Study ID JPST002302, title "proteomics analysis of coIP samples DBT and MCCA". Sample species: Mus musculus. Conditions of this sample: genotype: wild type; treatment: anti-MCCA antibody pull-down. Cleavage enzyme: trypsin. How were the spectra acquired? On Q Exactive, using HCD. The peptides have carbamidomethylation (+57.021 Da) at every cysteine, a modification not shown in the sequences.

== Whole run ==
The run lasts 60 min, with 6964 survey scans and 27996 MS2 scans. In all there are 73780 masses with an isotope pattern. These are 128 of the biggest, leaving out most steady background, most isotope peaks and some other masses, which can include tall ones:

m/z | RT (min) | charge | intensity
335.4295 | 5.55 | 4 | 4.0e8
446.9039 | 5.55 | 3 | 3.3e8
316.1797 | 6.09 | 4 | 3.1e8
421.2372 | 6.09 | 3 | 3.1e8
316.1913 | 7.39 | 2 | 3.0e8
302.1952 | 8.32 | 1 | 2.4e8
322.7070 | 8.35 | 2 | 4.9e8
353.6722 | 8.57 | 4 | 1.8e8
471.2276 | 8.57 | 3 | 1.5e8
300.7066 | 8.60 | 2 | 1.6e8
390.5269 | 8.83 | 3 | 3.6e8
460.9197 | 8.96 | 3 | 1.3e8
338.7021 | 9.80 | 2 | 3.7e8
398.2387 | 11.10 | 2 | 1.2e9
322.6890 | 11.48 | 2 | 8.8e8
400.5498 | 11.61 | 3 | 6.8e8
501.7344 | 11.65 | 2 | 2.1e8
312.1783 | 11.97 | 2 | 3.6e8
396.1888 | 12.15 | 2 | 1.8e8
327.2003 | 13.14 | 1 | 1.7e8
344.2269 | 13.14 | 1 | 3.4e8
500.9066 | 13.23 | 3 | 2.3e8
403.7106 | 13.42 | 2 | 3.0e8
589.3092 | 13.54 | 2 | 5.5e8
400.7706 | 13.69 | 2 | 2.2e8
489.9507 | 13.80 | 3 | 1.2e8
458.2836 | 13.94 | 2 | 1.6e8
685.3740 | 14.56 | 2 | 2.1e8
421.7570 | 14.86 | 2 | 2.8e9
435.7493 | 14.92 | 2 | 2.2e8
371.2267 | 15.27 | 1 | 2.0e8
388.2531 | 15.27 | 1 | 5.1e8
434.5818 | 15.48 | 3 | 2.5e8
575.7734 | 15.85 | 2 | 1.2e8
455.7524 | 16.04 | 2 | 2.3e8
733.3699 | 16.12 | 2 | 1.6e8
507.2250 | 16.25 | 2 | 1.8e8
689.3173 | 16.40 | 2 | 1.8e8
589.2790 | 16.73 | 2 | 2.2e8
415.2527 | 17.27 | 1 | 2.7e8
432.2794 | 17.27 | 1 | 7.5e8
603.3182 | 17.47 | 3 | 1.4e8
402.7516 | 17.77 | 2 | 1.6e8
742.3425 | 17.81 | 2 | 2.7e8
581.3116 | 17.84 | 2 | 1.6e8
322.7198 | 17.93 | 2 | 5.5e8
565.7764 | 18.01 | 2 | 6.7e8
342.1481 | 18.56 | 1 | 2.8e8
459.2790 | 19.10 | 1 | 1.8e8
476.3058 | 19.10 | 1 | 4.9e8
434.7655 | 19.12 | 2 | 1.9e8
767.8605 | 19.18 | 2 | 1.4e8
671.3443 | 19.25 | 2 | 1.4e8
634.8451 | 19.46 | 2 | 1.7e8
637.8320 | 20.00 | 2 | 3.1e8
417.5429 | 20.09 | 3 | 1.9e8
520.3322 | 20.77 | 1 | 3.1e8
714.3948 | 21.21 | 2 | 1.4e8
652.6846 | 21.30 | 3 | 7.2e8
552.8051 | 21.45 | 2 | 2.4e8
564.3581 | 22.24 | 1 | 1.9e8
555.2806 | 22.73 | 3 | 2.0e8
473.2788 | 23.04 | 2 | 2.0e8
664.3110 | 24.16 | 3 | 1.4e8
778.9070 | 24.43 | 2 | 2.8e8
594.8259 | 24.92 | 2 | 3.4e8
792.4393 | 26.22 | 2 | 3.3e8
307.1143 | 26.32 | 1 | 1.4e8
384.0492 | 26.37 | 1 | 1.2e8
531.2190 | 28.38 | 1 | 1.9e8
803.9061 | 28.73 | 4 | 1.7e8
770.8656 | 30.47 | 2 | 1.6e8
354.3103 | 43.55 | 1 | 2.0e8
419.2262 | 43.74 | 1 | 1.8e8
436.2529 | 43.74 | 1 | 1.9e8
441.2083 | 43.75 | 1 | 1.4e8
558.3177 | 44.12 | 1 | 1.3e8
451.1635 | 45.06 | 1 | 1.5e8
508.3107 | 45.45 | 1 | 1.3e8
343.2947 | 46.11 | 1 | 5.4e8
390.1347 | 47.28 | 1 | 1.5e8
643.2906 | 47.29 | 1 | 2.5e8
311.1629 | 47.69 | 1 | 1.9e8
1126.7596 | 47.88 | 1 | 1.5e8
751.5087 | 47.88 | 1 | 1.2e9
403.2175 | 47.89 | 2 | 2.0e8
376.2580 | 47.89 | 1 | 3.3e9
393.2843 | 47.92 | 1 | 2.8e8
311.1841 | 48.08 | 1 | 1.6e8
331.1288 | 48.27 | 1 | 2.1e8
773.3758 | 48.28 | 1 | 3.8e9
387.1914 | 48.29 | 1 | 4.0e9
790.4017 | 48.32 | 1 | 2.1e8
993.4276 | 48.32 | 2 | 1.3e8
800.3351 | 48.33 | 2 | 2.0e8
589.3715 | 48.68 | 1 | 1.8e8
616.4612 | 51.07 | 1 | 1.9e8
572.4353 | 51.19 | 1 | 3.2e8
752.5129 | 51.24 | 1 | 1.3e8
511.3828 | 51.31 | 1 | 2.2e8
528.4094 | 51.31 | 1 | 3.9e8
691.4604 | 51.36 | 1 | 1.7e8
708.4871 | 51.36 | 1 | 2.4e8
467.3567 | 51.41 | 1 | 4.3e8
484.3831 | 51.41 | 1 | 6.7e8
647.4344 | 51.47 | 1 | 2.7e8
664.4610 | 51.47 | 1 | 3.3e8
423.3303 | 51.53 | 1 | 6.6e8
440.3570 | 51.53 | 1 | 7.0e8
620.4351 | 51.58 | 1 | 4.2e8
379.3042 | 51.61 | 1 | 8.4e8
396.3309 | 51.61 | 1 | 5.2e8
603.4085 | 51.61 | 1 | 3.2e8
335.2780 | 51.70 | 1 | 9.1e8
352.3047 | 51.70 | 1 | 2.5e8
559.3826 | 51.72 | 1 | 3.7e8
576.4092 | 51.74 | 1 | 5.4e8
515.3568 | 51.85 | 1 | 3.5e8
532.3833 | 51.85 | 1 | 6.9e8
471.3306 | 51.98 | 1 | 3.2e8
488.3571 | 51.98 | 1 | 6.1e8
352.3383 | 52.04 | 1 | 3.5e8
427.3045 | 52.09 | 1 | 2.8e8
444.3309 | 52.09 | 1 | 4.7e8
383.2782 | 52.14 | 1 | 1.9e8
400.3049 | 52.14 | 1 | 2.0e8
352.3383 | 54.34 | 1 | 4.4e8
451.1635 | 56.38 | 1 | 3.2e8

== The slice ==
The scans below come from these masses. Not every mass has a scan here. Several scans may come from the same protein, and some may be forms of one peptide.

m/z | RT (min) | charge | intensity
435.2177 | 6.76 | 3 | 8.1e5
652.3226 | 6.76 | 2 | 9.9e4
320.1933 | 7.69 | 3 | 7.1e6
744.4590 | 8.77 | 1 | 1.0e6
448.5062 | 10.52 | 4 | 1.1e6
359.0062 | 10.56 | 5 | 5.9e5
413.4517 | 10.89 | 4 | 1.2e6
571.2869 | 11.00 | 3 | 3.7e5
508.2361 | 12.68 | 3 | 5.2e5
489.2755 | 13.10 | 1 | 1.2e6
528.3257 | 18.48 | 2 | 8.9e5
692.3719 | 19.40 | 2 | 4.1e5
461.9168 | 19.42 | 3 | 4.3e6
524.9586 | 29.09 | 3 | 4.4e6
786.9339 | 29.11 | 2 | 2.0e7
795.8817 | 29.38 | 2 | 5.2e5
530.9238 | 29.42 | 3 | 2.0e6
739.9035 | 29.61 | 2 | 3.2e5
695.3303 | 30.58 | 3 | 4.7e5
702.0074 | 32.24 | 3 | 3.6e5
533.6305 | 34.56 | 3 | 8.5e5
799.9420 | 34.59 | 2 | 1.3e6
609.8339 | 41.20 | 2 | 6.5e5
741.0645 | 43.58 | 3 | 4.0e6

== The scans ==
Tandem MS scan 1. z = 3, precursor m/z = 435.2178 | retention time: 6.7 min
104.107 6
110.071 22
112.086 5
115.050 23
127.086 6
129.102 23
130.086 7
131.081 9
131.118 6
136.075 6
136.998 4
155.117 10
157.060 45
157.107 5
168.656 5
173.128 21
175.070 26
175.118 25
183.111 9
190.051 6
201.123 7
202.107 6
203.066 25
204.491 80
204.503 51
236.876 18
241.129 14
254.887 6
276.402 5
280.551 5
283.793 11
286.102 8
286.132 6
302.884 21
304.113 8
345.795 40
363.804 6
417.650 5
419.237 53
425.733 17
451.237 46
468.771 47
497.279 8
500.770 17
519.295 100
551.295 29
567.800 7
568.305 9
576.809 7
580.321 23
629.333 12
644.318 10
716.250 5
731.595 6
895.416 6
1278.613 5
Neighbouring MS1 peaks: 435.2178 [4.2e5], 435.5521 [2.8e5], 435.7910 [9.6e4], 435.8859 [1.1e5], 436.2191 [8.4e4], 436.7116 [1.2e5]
Peak assignments:
y10-CH4SO²⁺: 519.295
y8-CH4SO²⁺: 419.237
y9-CH4SO²⁺: 468.771
y8²⁺: 451.237
y10²⁺: 551.295
a2: 175.070
b2: 203.066
y1: 175.118
y6-CH4SO: 580.321
y9²⁺: 500.770
y6: 644.318
b3-H2O: 286.102
b3: 304.113
Imm-R-NH3: 112.086
y1-H2O: 157.107
Potential peptides:
#1 SDTVTRPGPAM[+15.9949]R (prob. 90%)
Protein: L-threonine aldolase (Tha1, Q6XPS7)

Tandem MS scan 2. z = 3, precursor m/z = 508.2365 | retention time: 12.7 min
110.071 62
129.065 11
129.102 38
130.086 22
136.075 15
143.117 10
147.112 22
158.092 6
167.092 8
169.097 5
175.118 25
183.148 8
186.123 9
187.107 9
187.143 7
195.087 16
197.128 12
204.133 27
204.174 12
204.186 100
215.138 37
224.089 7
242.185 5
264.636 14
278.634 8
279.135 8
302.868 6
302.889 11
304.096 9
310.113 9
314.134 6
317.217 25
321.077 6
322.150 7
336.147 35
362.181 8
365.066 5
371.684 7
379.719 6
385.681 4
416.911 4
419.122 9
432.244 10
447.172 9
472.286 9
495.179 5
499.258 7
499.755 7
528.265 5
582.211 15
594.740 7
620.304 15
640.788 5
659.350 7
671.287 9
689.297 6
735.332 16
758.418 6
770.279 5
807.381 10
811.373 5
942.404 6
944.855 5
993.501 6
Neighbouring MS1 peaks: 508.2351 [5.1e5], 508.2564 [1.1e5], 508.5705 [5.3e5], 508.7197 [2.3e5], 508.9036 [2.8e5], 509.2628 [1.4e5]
Peak assignments:
Imm-H: 110.071
y1-H2O: 129.102
a2: 215.138
b6-H2O²⁺: 336.147
y2: 204.133
y3: 317.217
y1: 147.112
y1-NH3: 130.086
y7: 735.332
y6: 620.304
y4: 432.244
internal DGM: 304.096
internal GHD: 310.113
internal HGHD: 447.172
internal DGMD: 419.122
y2-NH3: 187.107
y2-H2O: 186.123
b6-H2O: 671.287
b5-H2O²⁺: 278.634
b3-H2O: 362.181
b11-H2O²⁺: 594.740
b6: 689.297
b9-H2O: 942.404
y12²⁺: 640.788
b7-H2O²⁺: 385.681
Potential peptides:
#1 EIHGHDVDGMDLGK (prob. 99%)
Protein: Myozenin-2 (Myoz2, Q9JJW5)

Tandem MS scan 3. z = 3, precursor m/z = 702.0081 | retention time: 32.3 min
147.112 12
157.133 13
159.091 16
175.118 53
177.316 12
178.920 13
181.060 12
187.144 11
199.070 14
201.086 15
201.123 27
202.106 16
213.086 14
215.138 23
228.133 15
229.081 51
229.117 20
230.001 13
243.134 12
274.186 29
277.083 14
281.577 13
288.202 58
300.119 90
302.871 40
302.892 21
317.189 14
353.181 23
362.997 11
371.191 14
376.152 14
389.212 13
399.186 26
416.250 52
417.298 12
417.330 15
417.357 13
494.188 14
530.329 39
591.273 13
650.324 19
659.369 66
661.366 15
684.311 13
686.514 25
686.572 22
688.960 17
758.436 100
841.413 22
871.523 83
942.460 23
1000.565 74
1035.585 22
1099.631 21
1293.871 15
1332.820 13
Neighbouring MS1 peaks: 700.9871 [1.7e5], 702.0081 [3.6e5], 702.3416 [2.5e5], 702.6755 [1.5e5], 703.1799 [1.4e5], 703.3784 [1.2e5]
Peak assignments:
y6: 758.436
b3: 300.119
y7: 871.523
y8: 1000.565
y5: 659.369
y2: 288.202
y1: 175.118
b2: 229.081
y4: 530.329
internal VE-CO: 201.123
b4: 399.186
internal EL-CO: 215.138
y9: 1099.631
internal VE: 229.117
internal VQ: 228.133
a2: 201.086
internal EM[+15.9949]: 277.083
a4: 371.191
internal EM[+15.9949]V: 376.152
internal EL: 243.134
Potential peptides:
#1 [+42.0106]-ADAVQDSEM[+15.9949]VELVELEIR (prob. 85%)
Protein: Elongation factor Tu, mitochondrial (Tufm, Q8BFR5)

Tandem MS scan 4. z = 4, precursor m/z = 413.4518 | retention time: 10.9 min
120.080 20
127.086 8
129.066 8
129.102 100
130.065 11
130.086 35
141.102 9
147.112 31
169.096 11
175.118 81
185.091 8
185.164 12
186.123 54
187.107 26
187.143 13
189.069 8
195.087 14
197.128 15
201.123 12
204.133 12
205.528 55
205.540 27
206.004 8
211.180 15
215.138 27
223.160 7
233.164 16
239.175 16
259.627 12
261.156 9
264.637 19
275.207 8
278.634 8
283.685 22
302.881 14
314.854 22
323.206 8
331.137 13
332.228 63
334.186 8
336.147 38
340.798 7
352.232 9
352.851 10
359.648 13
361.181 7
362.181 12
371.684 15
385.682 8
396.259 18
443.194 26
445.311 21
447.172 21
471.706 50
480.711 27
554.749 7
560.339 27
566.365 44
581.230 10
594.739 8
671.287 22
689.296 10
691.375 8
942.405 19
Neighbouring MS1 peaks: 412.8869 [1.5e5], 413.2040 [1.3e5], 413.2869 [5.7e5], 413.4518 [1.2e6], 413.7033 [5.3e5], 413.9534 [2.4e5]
Against scan 2, this peptide measures about 128.09 Da heavier. Recurring here: that scan's b6 and y1. Shifted by that mass: scan 2's y2 to 332.228 (y3 here), y3 to 445.311 (y4 here), y4 to 560.339 (y5 here).
Peak assignments:
y1-H2O: 129.102
y3: 332.228
b9-H2O²⁺: 471.706
b6-H2O²⁺: 336.147
y1-NH3: 130.086
y1: 147.112
b9²⁺: 480.711
a2: 215.138
y5: 560.339
b8-H2O²⁺: 443.194
b6-H2O: 671.287
y4: 445.311
internal HGHD: 447.172
b9-H2O: 942.405
b3-H2O: 362.181
b6: 689.296
b5-H2O²⁺: 278.634
b7-H2O²⁺: 385.682
b11-H2O²⁺: 594.739
y6: 691.375
y2: 275.207
y4²⁺: 223.160
Potential peptides:
#1 EIHGHDVDGMDLGKK (prob. 99%)
Protein: Myozenin-2 (Myoz2, Q9JJW5)

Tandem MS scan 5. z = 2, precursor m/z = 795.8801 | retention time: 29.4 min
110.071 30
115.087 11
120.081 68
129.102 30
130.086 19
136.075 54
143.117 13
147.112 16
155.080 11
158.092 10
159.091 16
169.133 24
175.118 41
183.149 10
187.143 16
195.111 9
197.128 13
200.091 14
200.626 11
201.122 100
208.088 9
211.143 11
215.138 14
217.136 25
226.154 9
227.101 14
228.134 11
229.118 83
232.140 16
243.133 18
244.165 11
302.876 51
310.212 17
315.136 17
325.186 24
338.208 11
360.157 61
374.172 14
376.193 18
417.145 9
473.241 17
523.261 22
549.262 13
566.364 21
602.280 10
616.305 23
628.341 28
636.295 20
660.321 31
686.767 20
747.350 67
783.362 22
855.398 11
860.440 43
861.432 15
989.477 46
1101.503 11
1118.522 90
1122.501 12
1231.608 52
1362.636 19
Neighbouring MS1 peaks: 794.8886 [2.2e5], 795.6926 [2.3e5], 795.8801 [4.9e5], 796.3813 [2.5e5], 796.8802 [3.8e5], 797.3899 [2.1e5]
Peak assignments:
a2: 201.122
y9: 1118.522
b2: 229.118
Imm-F: 120.081
y6: 747.350
b3: 360.157
y10: 1231.608
y8: 989.477
y7: 860.440
y1: 175.118
y5: 660.321
Imm-H: 110.071
y10²⁺: 616.305
y4: 523.261
y11: 1362.636
y3: 376.193
internal IE: 243.133
b4: 473.241
internal MIE: 374.172
internal IE-CO: 215.138
y9-NH3: 1101.503
y1-NH3: 158.092
b5: 602.280
Potential peptides:
#1 DIMIEELSHFSNR (prob. 99%)
Protein: Myozenin-2 (Myoz2, Q9JJW5)

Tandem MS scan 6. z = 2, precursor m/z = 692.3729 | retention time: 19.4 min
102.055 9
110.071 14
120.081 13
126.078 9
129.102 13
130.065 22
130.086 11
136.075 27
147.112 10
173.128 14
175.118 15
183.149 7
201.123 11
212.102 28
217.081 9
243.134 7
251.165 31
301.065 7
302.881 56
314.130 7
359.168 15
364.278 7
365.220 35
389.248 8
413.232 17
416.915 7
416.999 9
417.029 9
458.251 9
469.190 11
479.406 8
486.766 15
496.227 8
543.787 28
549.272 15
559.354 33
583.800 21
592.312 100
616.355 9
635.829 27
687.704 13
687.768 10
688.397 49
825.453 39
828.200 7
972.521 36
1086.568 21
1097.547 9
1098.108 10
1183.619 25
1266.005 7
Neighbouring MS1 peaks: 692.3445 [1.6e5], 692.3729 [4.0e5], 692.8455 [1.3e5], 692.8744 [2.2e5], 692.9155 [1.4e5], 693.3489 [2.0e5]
Peak assignments:
y10²⁺: 592.312
y6: 688.397
y7: 825.453
y8: 972.521
y5: 559.354
internal PN: 212.102
y9²⁺: 543.787
y11²⁺: 635.829
y10: 1183.619
y10-NH3²⁺: 583.800
y9: 1086.568
y7²⁺: 413.232
y8²⁺: 486.766
y1: 175.118
internal PNF: 359.168
Imm-H: 110.071
a2: 173.128
Imm-F: 120.081
b2: 201.123
Imm-E: 102.055
y3: 389.248
internal PNFH: 496.227
Potential peptides:
#1 LSPNFHEAVTLR (prob. 99%)
Protein: Prostaglandin reductase-3 (Ptgr3, Q8BGC4)

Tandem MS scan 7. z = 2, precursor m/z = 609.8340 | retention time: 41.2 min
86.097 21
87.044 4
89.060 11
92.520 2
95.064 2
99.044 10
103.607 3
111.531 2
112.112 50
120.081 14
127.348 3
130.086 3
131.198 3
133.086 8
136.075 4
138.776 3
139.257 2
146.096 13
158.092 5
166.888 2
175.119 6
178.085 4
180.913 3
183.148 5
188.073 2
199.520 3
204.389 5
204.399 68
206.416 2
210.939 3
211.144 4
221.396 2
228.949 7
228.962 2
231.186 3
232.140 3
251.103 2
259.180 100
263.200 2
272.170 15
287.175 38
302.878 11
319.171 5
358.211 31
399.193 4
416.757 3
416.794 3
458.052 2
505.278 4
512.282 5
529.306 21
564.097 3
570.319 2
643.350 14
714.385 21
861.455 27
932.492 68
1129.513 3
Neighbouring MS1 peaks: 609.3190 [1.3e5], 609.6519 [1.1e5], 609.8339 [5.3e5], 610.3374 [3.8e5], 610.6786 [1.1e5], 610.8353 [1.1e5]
Peak assignments:
a2: 259.180
y9: 932.492
b2: 287.175
b3: 358.211
y8: 861.455
y5: 529.306
y7: 714.385
Imm-L/I: 86.097
y6: 643.350
Imm-F: 120.081
a1: 146.096
y1: 175.119
y5-NH3: 512.282
y1-NH3: 158.092
y3: 319.171
internal PL-CO: 183.148
internal PL: 211.144
b4: 505.278
y2: 232.140
Potential peptides:
#1 [+26.0157]-FLAFANPLSGR (prob. 75%)
Protein: Myozenin-2 (Myoz2, Q9JJW5), if the peptide is right

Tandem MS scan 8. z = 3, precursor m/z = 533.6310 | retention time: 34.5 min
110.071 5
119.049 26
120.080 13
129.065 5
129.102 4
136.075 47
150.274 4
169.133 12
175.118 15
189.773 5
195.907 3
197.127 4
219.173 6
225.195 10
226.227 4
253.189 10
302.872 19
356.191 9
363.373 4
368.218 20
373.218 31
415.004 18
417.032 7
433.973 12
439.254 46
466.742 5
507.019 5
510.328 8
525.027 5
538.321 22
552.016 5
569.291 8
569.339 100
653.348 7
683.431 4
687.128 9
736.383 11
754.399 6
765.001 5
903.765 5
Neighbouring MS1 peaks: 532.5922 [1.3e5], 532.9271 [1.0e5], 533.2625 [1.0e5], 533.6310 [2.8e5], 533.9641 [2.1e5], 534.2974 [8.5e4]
Peak assignments:
y5: 569.339
Imm-Y: 136.075
b4: 439.254
y3: 373.218
b5: 538.321
b3: 368.218
y1: 175.118
internal PV-CO: 169.133
b7-H2O: 736.383
b2: 253.189
a2: 225.195
y3-NH3: 356.191
a5: 510.328
b6: 653.348
b7: 754.399
internal PV: 197.127
Potential peptides:
#1 [+26.0157]-LLDAVDTYIPVPTR (prob. 90%)
Protein: Elongation factor Tu, mitochondrial (Tufm, Q8BFR5)

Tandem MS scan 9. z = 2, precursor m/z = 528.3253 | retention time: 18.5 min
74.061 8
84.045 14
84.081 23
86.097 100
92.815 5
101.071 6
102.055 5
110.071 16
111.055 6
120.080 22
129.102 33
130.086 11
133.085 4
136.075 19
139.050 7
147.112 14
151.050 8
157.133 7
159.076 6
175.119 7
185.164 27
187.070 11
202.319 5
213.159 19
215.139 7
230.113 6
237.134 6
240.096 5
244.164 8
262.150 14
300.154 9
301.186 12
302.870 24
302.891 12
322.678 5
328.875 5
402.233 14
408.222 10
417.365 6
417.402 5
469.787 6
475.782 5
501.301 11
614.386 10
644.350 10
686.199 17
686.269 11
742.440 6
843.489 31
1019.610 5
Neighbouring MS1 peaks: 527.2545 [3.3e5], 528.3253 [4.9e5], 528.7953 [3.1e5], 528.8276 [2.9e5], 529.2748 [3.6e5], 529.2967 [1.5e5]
Peak assignments:
Imm-L/I: 86.097
y1-H2O: 129.102
y8: 843.489
a2: 185.164
Imm-K-NH3: 84.081
b2: 213.159
y1: 147.112
Imm-Q-NH3: 84.045
y4: 402.233
y3: 301.186
y1-NH3: 130.086
y5: 501.301
y6: 614.386
y2: 244.164
Imm-T: 74.061
internal LT: 215.139
internal TQ: 230.113
y7: 742.440
Imm-Q: 101.071
internal TG: 159.076
y9-H2O²⁺: 469.787
Potential peptides:
#1 VLTQLVTGPK (prob. 99%)
Protein: Delta-sarcoglycan (Sgcd, P82347)

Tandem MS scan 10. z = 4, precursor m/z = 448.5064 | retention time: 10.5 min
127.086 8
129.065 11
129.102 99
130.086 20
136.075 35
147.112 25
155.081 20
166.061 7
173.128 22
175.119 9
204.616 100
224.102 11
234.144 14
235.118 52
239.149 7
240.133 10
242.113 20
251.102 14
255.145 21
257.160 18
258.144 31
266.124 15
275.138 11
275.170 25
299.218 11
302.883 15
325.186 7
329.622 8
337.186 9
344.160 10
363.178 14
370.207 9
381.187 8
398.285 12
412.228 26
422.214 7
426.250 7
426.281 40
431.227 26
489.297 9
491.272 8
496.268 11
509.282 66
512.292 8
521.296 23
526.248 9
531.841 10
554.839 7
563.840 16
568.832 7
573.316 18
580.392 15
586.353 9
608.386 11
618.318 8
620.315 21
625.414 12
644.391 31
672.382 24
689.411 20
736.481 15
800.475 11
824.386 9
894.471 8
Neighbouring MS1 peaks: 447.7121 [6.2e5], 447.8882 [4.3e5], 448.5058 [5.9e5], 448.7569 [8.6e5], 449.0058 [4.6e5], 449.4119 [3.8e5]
Peak assignments:
y1-H2O: 129.102
y4: 509.282
b4: 426.281
y2-NH3: 258.144
a6: 644.391
y3: 412.228
y2: 275.170
y1: 147.112
b6: 672.382
b10²⁺: 521.296
y4²⁺: 255.145
y5-NH3: 620.315
y1-NH3: 130.086
internal PGS: 242.113
b5: 573.316
y2-H2O: 257.160
b7-CH4SO: 736.481
internal QPH: 363.178
a4: 398.285
b7: 800.475
y9²⁺: 496.268
internal PGS-H2O: 224.102
b6-CH4SO: 608.386
a3: 299.218
internal KPGS: 370.207
b10-H2O²⁺: 512.292
y4-H2O: 491.272
y8: 894.471
b11-H2O²⁺: 568.832
Potential peptides:
#1 RGLVM[+15.9949]VKPGSIQPHQK (prob. 99%)
Protein: Elongation factor Tu, mitochondrial (Tufm, Q8BFR5)

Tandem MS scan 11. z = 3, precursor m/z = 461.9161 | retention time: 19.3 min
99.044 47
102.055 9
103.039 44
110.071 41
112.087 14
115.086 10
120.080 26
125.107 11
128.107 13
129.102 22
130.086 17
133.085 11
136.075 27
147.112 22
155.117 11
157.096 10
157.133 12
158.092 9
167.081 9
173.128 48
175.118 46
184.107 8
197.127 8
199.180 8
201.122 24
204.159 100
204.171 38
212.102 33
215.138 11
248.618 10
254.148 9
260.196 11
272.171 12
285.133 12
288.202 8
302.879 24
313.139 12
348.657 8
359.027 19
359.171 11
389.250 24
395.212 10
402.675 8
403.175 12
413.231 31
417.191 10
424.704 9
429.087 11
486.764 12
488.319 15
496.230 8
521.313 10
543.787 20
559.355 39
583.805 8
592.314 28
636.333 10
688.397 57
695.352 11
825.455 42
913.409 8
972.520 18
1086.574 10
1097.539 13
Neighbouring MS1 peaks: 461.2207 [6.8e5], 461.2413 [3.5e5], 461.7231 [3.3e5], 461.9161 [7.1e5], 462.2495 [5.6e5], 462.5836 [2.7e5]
Same neutral mass as scan 6, in a different charge state and at about the same time. Shared peaks include scan 6's y6, y7, y7²⁺, y8, y8²⁺, y9, y9²⁺ and y10²⁺.
Peak assignments:
y6: 688.397
a2: 173.128
y1: 175.118
y7: 825.455
Imm-H: 110.071
y5: 559.355
internal PN: 212.102
y7²⁺: 413.231
y10²⁺: 592.314
Imm-F: 120.080
b2: 201.122
y3: 389.250
y9²⁺: 543.787
y8: 972.520
y4: 488.319
Imm-R-NH3: 112.087
y8²⁺: 486.764
internal FH: 285.133
internal PNF: 359.171
internal TL: 215.138
y9: 1086.574
y10³⁺: 395.212
y1-NH3: 158.092
Imm-E: 102.055
internal PN-CO: 184.107
internal TL-H2O: 197.127
y2: 288.202
internal PNFH: 496.230
y10-NH3²⁺: 583.805
Potential peptides:
#1 LSPNFHEAVTLR (prob. 99%)
Protein: Prostaglandin reductase-3 (Ptgr3, Q8BGC4)

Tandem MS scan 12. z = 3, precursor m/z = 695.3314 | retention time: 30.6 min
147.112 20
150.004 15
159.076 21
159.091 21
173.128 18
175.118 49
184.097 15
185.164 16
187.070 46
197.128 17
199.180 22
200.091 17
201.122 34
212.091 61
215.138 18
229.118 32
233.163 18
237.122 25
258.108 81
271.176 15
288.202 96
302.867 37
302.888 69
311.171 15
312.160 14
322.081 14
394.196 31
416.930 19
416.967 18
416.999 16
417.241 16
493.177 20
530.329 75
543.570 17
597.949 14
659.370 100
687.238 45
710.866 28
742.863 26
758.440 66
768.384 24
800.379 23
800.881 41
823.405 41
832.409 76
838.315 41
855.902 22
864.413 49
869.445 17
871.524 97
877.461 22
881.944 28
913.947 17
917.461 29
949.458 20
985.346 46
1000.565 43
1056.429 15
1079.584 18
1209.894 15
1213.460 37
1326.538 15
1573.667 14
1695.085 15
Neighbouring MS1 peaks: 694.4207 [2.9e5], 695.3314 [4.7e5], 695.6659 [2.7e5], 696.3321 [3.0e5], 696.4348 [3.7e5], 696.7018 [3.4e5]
Relative to scan 3, this peptide measures about 20.03 Da lighter. The peaks in common include that scan's y1, y2, y4, y5, y6, y7 and y8.
Peak assignments:
y5: 659.370
y7: 871.524
y2: 288.202
b3: 258.108
y14-CH4SO²⁺: 832.409
y4: 530.329
y6: 758.440
y1: 175.118
y14²⁺: 864.413
b2: 187.070
b9: 985.346
y8: 1000.565
b8: 838.315
y13²⁺ iso1: 800.881
b11: 1213.460
internal VE-CO: 201.122
internal VE: 229.118
y16-CH4SO²⁺: 917.461
y15-CH4SO²⁺: 881.944
y12-CH4SO²⁺: 710.866
y12²⁺: 742.863
y13-CH4SO²⁺: 768.384
y13²⁺: 800.379
y14-NH3²⁺: 855.902
a2: 159.076
y16²⁺: 949.458
y15²⁺: 913.947
y3: 417.241
b12: 1326.538
y2-NH3: 271.176
Potential peptides:
#1 ADAVQDSEM[+15.9949]VELVELEIR with a sodium ion in place of a proton (+21.982 Da) (unlocalised) (prob. 90%)
Protein: Elongation factor Tu, mitochondrial (Tufm, Q8BFR5)

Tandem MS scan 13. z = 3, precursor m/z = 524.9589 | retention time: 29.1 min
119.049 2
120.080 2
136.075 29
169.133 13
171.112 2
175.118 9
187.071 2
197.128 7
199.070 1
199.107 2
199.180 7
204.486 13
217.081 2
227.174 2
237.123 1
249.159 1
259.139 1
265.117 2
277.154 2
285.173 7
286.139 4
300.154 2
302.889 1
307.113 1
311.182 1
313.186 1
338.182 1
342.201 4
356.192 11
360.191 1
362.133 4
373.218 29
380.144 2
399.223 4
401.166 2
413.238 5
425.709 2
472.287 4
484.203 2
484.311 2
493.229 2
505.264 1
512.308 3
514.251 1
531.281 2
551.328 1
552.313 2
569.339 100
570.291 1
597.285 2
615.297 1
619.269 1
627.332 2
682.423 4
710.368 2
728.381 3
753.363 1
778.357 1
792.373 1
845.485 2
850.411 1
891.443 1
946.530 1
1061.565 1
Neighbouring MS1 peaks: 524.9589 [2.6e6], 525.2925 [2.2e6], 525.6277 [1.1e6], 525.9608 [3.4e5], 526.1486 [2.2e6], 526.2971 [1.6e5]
Compared with scan 8, the neutral mass is about 26.02 Da lighter. Recurring here: that scan's y1, y3 and y5. Moved by the same mass: that scan's b2 to 227.174, b3 to 342.201, b4 to 413.238, b5 to 512.308, b6 to 627.332.
Peak assignments:
y5: 569.339
Imm-Y: 136.075
y3: 373.218
internal PV-CO: 169.133
y3-NH3: 356.192
y1: 175.118
a2: 199.180
y5²⁺: 285.173
internal PV: 197.128
b4: 413.238
b3: 342.201
internal DAV: 286.139
internal LDAV: 399.223
y4: 472.287
y6: 682.423
internal DTY-H2O: 362.133
b5: 512.308
b7: 728.381
internal DA: 187.071
b2: 227.174
b7-H2O: 710.368
internal TY: 265.117
internal LDA: 300.154
internal PT: 199.107
internal AV: 171.112
y5-NH3: 552.313
internal DTYI: 493.229
internal DAVD: 401.166
b6: 627.332
internal DTY: 380.144
internal DT: 217.081
a5: 484.311
internal YI: 277.154
y9²⁺: 531.281
y7: 845.485
internal YI-CO: 249.159
b8: 891.443
internal TY-CO: 237.123
y9: 1061.565
y8: 946.530
y2-NH3: 259.139
y5-H2O: 551.328
internal DT-H2O: 199.070
Potential peptides:
#1 LLDAVDTYIPVPTR (prob. 99%)
Protein: Elongation factor Tu, mitochondrial (Tufm, Q8BFR5)

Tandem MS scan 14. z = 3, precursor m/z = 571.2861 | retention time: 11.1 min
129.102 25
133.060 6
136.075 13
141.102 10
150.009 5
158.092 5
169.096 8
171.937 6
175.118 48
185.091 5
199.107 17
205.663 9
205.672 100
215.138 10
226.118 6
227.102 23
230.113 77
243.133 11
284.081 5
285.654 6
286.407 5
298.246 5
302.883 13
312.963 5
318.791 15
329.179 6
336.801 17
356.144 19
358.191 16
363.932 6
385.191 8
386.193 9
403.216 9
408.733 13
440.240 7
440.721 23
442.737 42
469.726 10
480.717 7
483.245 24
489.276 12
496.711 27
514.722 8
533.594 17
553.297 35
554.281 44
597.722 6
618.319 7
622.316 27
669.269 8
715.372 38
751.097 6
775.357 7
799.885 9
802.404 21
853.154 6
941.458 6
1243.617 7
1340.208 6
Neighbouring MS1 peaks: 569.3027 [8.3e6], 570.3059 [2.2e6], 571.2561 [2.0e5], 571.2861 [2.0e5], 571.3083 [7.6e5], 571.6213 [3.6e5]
Peak assignments:
y1: 175.118
y6: 715.372
y11²⁺: 622.316
y7: 802.404
y14³⁺: 533.594
y6²⁺: 358.191
y4: 489.276
y14²⁺: 799.885
y5: 618.319
y11: 1243.617
y1-NH3: 158.092
Potential peptides:
#1 IPEEPTDKSPETVNR (prob. 99%)
Protein: Muscular LMNA-interacting protein (Mlip, Q5FW52)

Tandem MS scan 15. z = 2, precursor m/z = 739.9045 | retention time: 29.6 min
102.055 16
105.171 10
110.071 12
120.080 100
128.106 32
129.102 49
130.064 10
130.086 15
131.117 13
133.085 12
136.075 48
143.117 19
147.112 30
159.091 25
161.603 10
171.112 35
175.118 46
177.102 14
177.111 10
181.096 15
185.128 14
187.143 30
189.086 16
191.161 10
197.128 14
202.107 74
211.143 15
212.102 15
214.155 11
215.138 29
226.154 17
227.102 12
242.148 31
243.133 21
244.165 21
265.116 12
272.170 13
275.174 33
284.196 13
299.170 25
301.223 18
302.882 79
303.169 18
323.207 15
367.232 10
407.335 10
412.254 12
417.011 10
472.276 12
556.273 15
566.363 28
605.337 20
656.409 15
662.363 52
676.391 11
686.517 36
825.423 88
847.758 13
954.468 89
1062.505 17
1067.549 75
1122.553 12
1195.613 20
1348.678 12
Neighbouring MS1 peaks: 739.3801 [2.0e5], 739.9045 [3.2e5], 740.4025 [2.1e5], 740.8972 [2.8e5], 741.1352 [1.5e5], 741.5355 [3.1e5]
Peak assignments:
y8: 954.468
y7: 825.423
y9: 1067.549
y6: 662.363
Imm-Y: 136.075
y1: 175.118
b2: 171.112
internal GLQ: 299.170
y10: 1195.613
y5: 605.337
a2: 143.117
Imm-E: 102.055
internal GGP: 212.102
b3: 284.196
b4: 412.254
y12-NH3: 1348.678
Potential peptides:
#1 IGLQLEYGGPYLR (prob. 99%)
Protein: Trans-2,3-enoyl-CoA reductase-like (Tecrl, Q8BFZ1)

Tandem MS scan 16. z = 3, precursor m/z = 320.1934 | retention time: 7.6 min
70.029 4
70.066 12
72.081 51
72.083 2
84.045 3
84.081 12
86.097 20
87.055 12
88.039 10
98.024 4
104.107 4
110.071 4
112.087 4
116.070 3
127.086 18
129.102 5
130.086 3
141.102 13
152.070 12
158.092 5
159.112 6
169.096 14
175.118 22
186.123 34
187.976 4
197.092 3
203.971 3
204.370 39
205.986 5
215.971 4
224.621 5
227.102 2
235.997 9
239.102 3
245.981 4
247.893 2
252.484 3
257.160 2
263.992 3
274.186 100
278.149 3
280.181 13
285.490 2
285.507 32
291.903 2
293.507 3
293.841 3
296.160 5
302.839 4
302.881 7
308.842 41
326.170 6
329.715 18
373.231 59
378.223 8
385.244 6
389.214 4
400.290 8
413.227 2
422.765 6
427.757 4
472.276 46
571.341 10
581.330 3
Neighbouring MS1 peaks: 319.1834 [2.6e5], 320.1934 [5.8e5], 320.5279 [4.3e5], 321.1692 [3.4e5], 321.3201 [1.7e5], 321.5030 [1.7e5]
Peak assignments: no ion series assigned
Potential peptides: none found

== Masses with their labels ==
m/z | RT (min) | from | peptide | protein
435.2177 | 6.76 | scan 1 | SDTVTRPGPAM[+15.9949]R | Tha1
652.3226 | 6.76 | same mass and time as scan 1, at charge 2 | SDTVTRPGPAM[+15.9949]R | Tha1
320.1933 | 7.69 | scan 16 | unassigned | -
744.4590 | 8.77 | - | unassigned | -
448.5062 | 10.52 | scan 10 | RGLVM[+15.9949]VKPGSIQPHQK | Tufm
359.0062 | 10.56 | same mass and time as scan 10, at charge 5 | RGLVM[+15.9949]VKPGSIQPHQK | Tufm
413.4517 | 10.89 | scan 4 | EIHGHDVDGMDLGKK | Myoz2
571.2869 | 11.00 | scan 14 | IPEEPTDKSPETVNR | Mlip
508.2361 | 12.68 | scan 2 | EIHGHDVDGMDLGK | Myoz2
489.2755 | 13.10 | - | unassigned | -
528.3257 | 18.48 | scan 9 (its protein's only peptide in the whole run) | VLTQLVTGPK | Sgcd (rests on one peptide)
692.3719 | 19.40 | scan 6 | LSPNFHEAVTLR | Ptgr3
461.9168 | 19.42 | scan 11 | LSPNFHEAVTLR | Ptgr3
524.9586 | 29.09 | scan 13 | LLDAVDTYIPVPTR | Tufm
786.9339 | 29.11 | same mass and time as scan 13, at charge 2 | LLDAVDTYIPVPTR | Tufm
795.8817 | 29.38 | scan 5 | DIMIEELSHFSNR | Myoz2
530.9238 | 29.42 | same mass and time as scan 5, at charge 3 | DIMIEELSHFSNR | Myoz2
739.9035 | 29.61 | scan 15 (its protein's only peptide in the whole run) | IGLQLEYGGPYLR | Tecrl (rests on one peptide)
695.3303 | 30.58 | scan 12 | ADAVQDSEM[+15.9949]VELVELEIR + a sodium ion in place of a proton (+21.982 Da) (site open) | Tufm
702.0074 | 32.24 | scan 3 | [+42.0106]-ADAVQDSEM[+15.9949]VELVELEIR | Tufm
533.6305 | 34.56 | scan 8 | [+26.0157]-LLDAVDTYIPVPTR | Tufm
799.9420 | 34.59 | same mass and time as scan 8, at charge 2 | [+26.0157]-LLDAVDTYIPVPTR | Tufm
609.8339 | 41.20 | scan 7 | [+26.0157]-FLAFANPLSGR (uncertain) | Myoz2, if the peptide is right
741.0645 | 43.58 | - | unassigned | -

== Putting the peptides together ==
- Scans 2, 4 and 5: 3 peptides of Myozenin-2 (Myoz2, Q9JJW5). These scans cover residues 21-35 and 41-53 of its 264 residues. Scan 7 may belong here too.
- Scans 3, 8, 10, 12 and 13: 3 peptides of Elongation factor Tu, mitochondrial (Tufm, Q8BFR5). These scans cover residues 183-200, 239-252 and 336-351 of its 452 residues.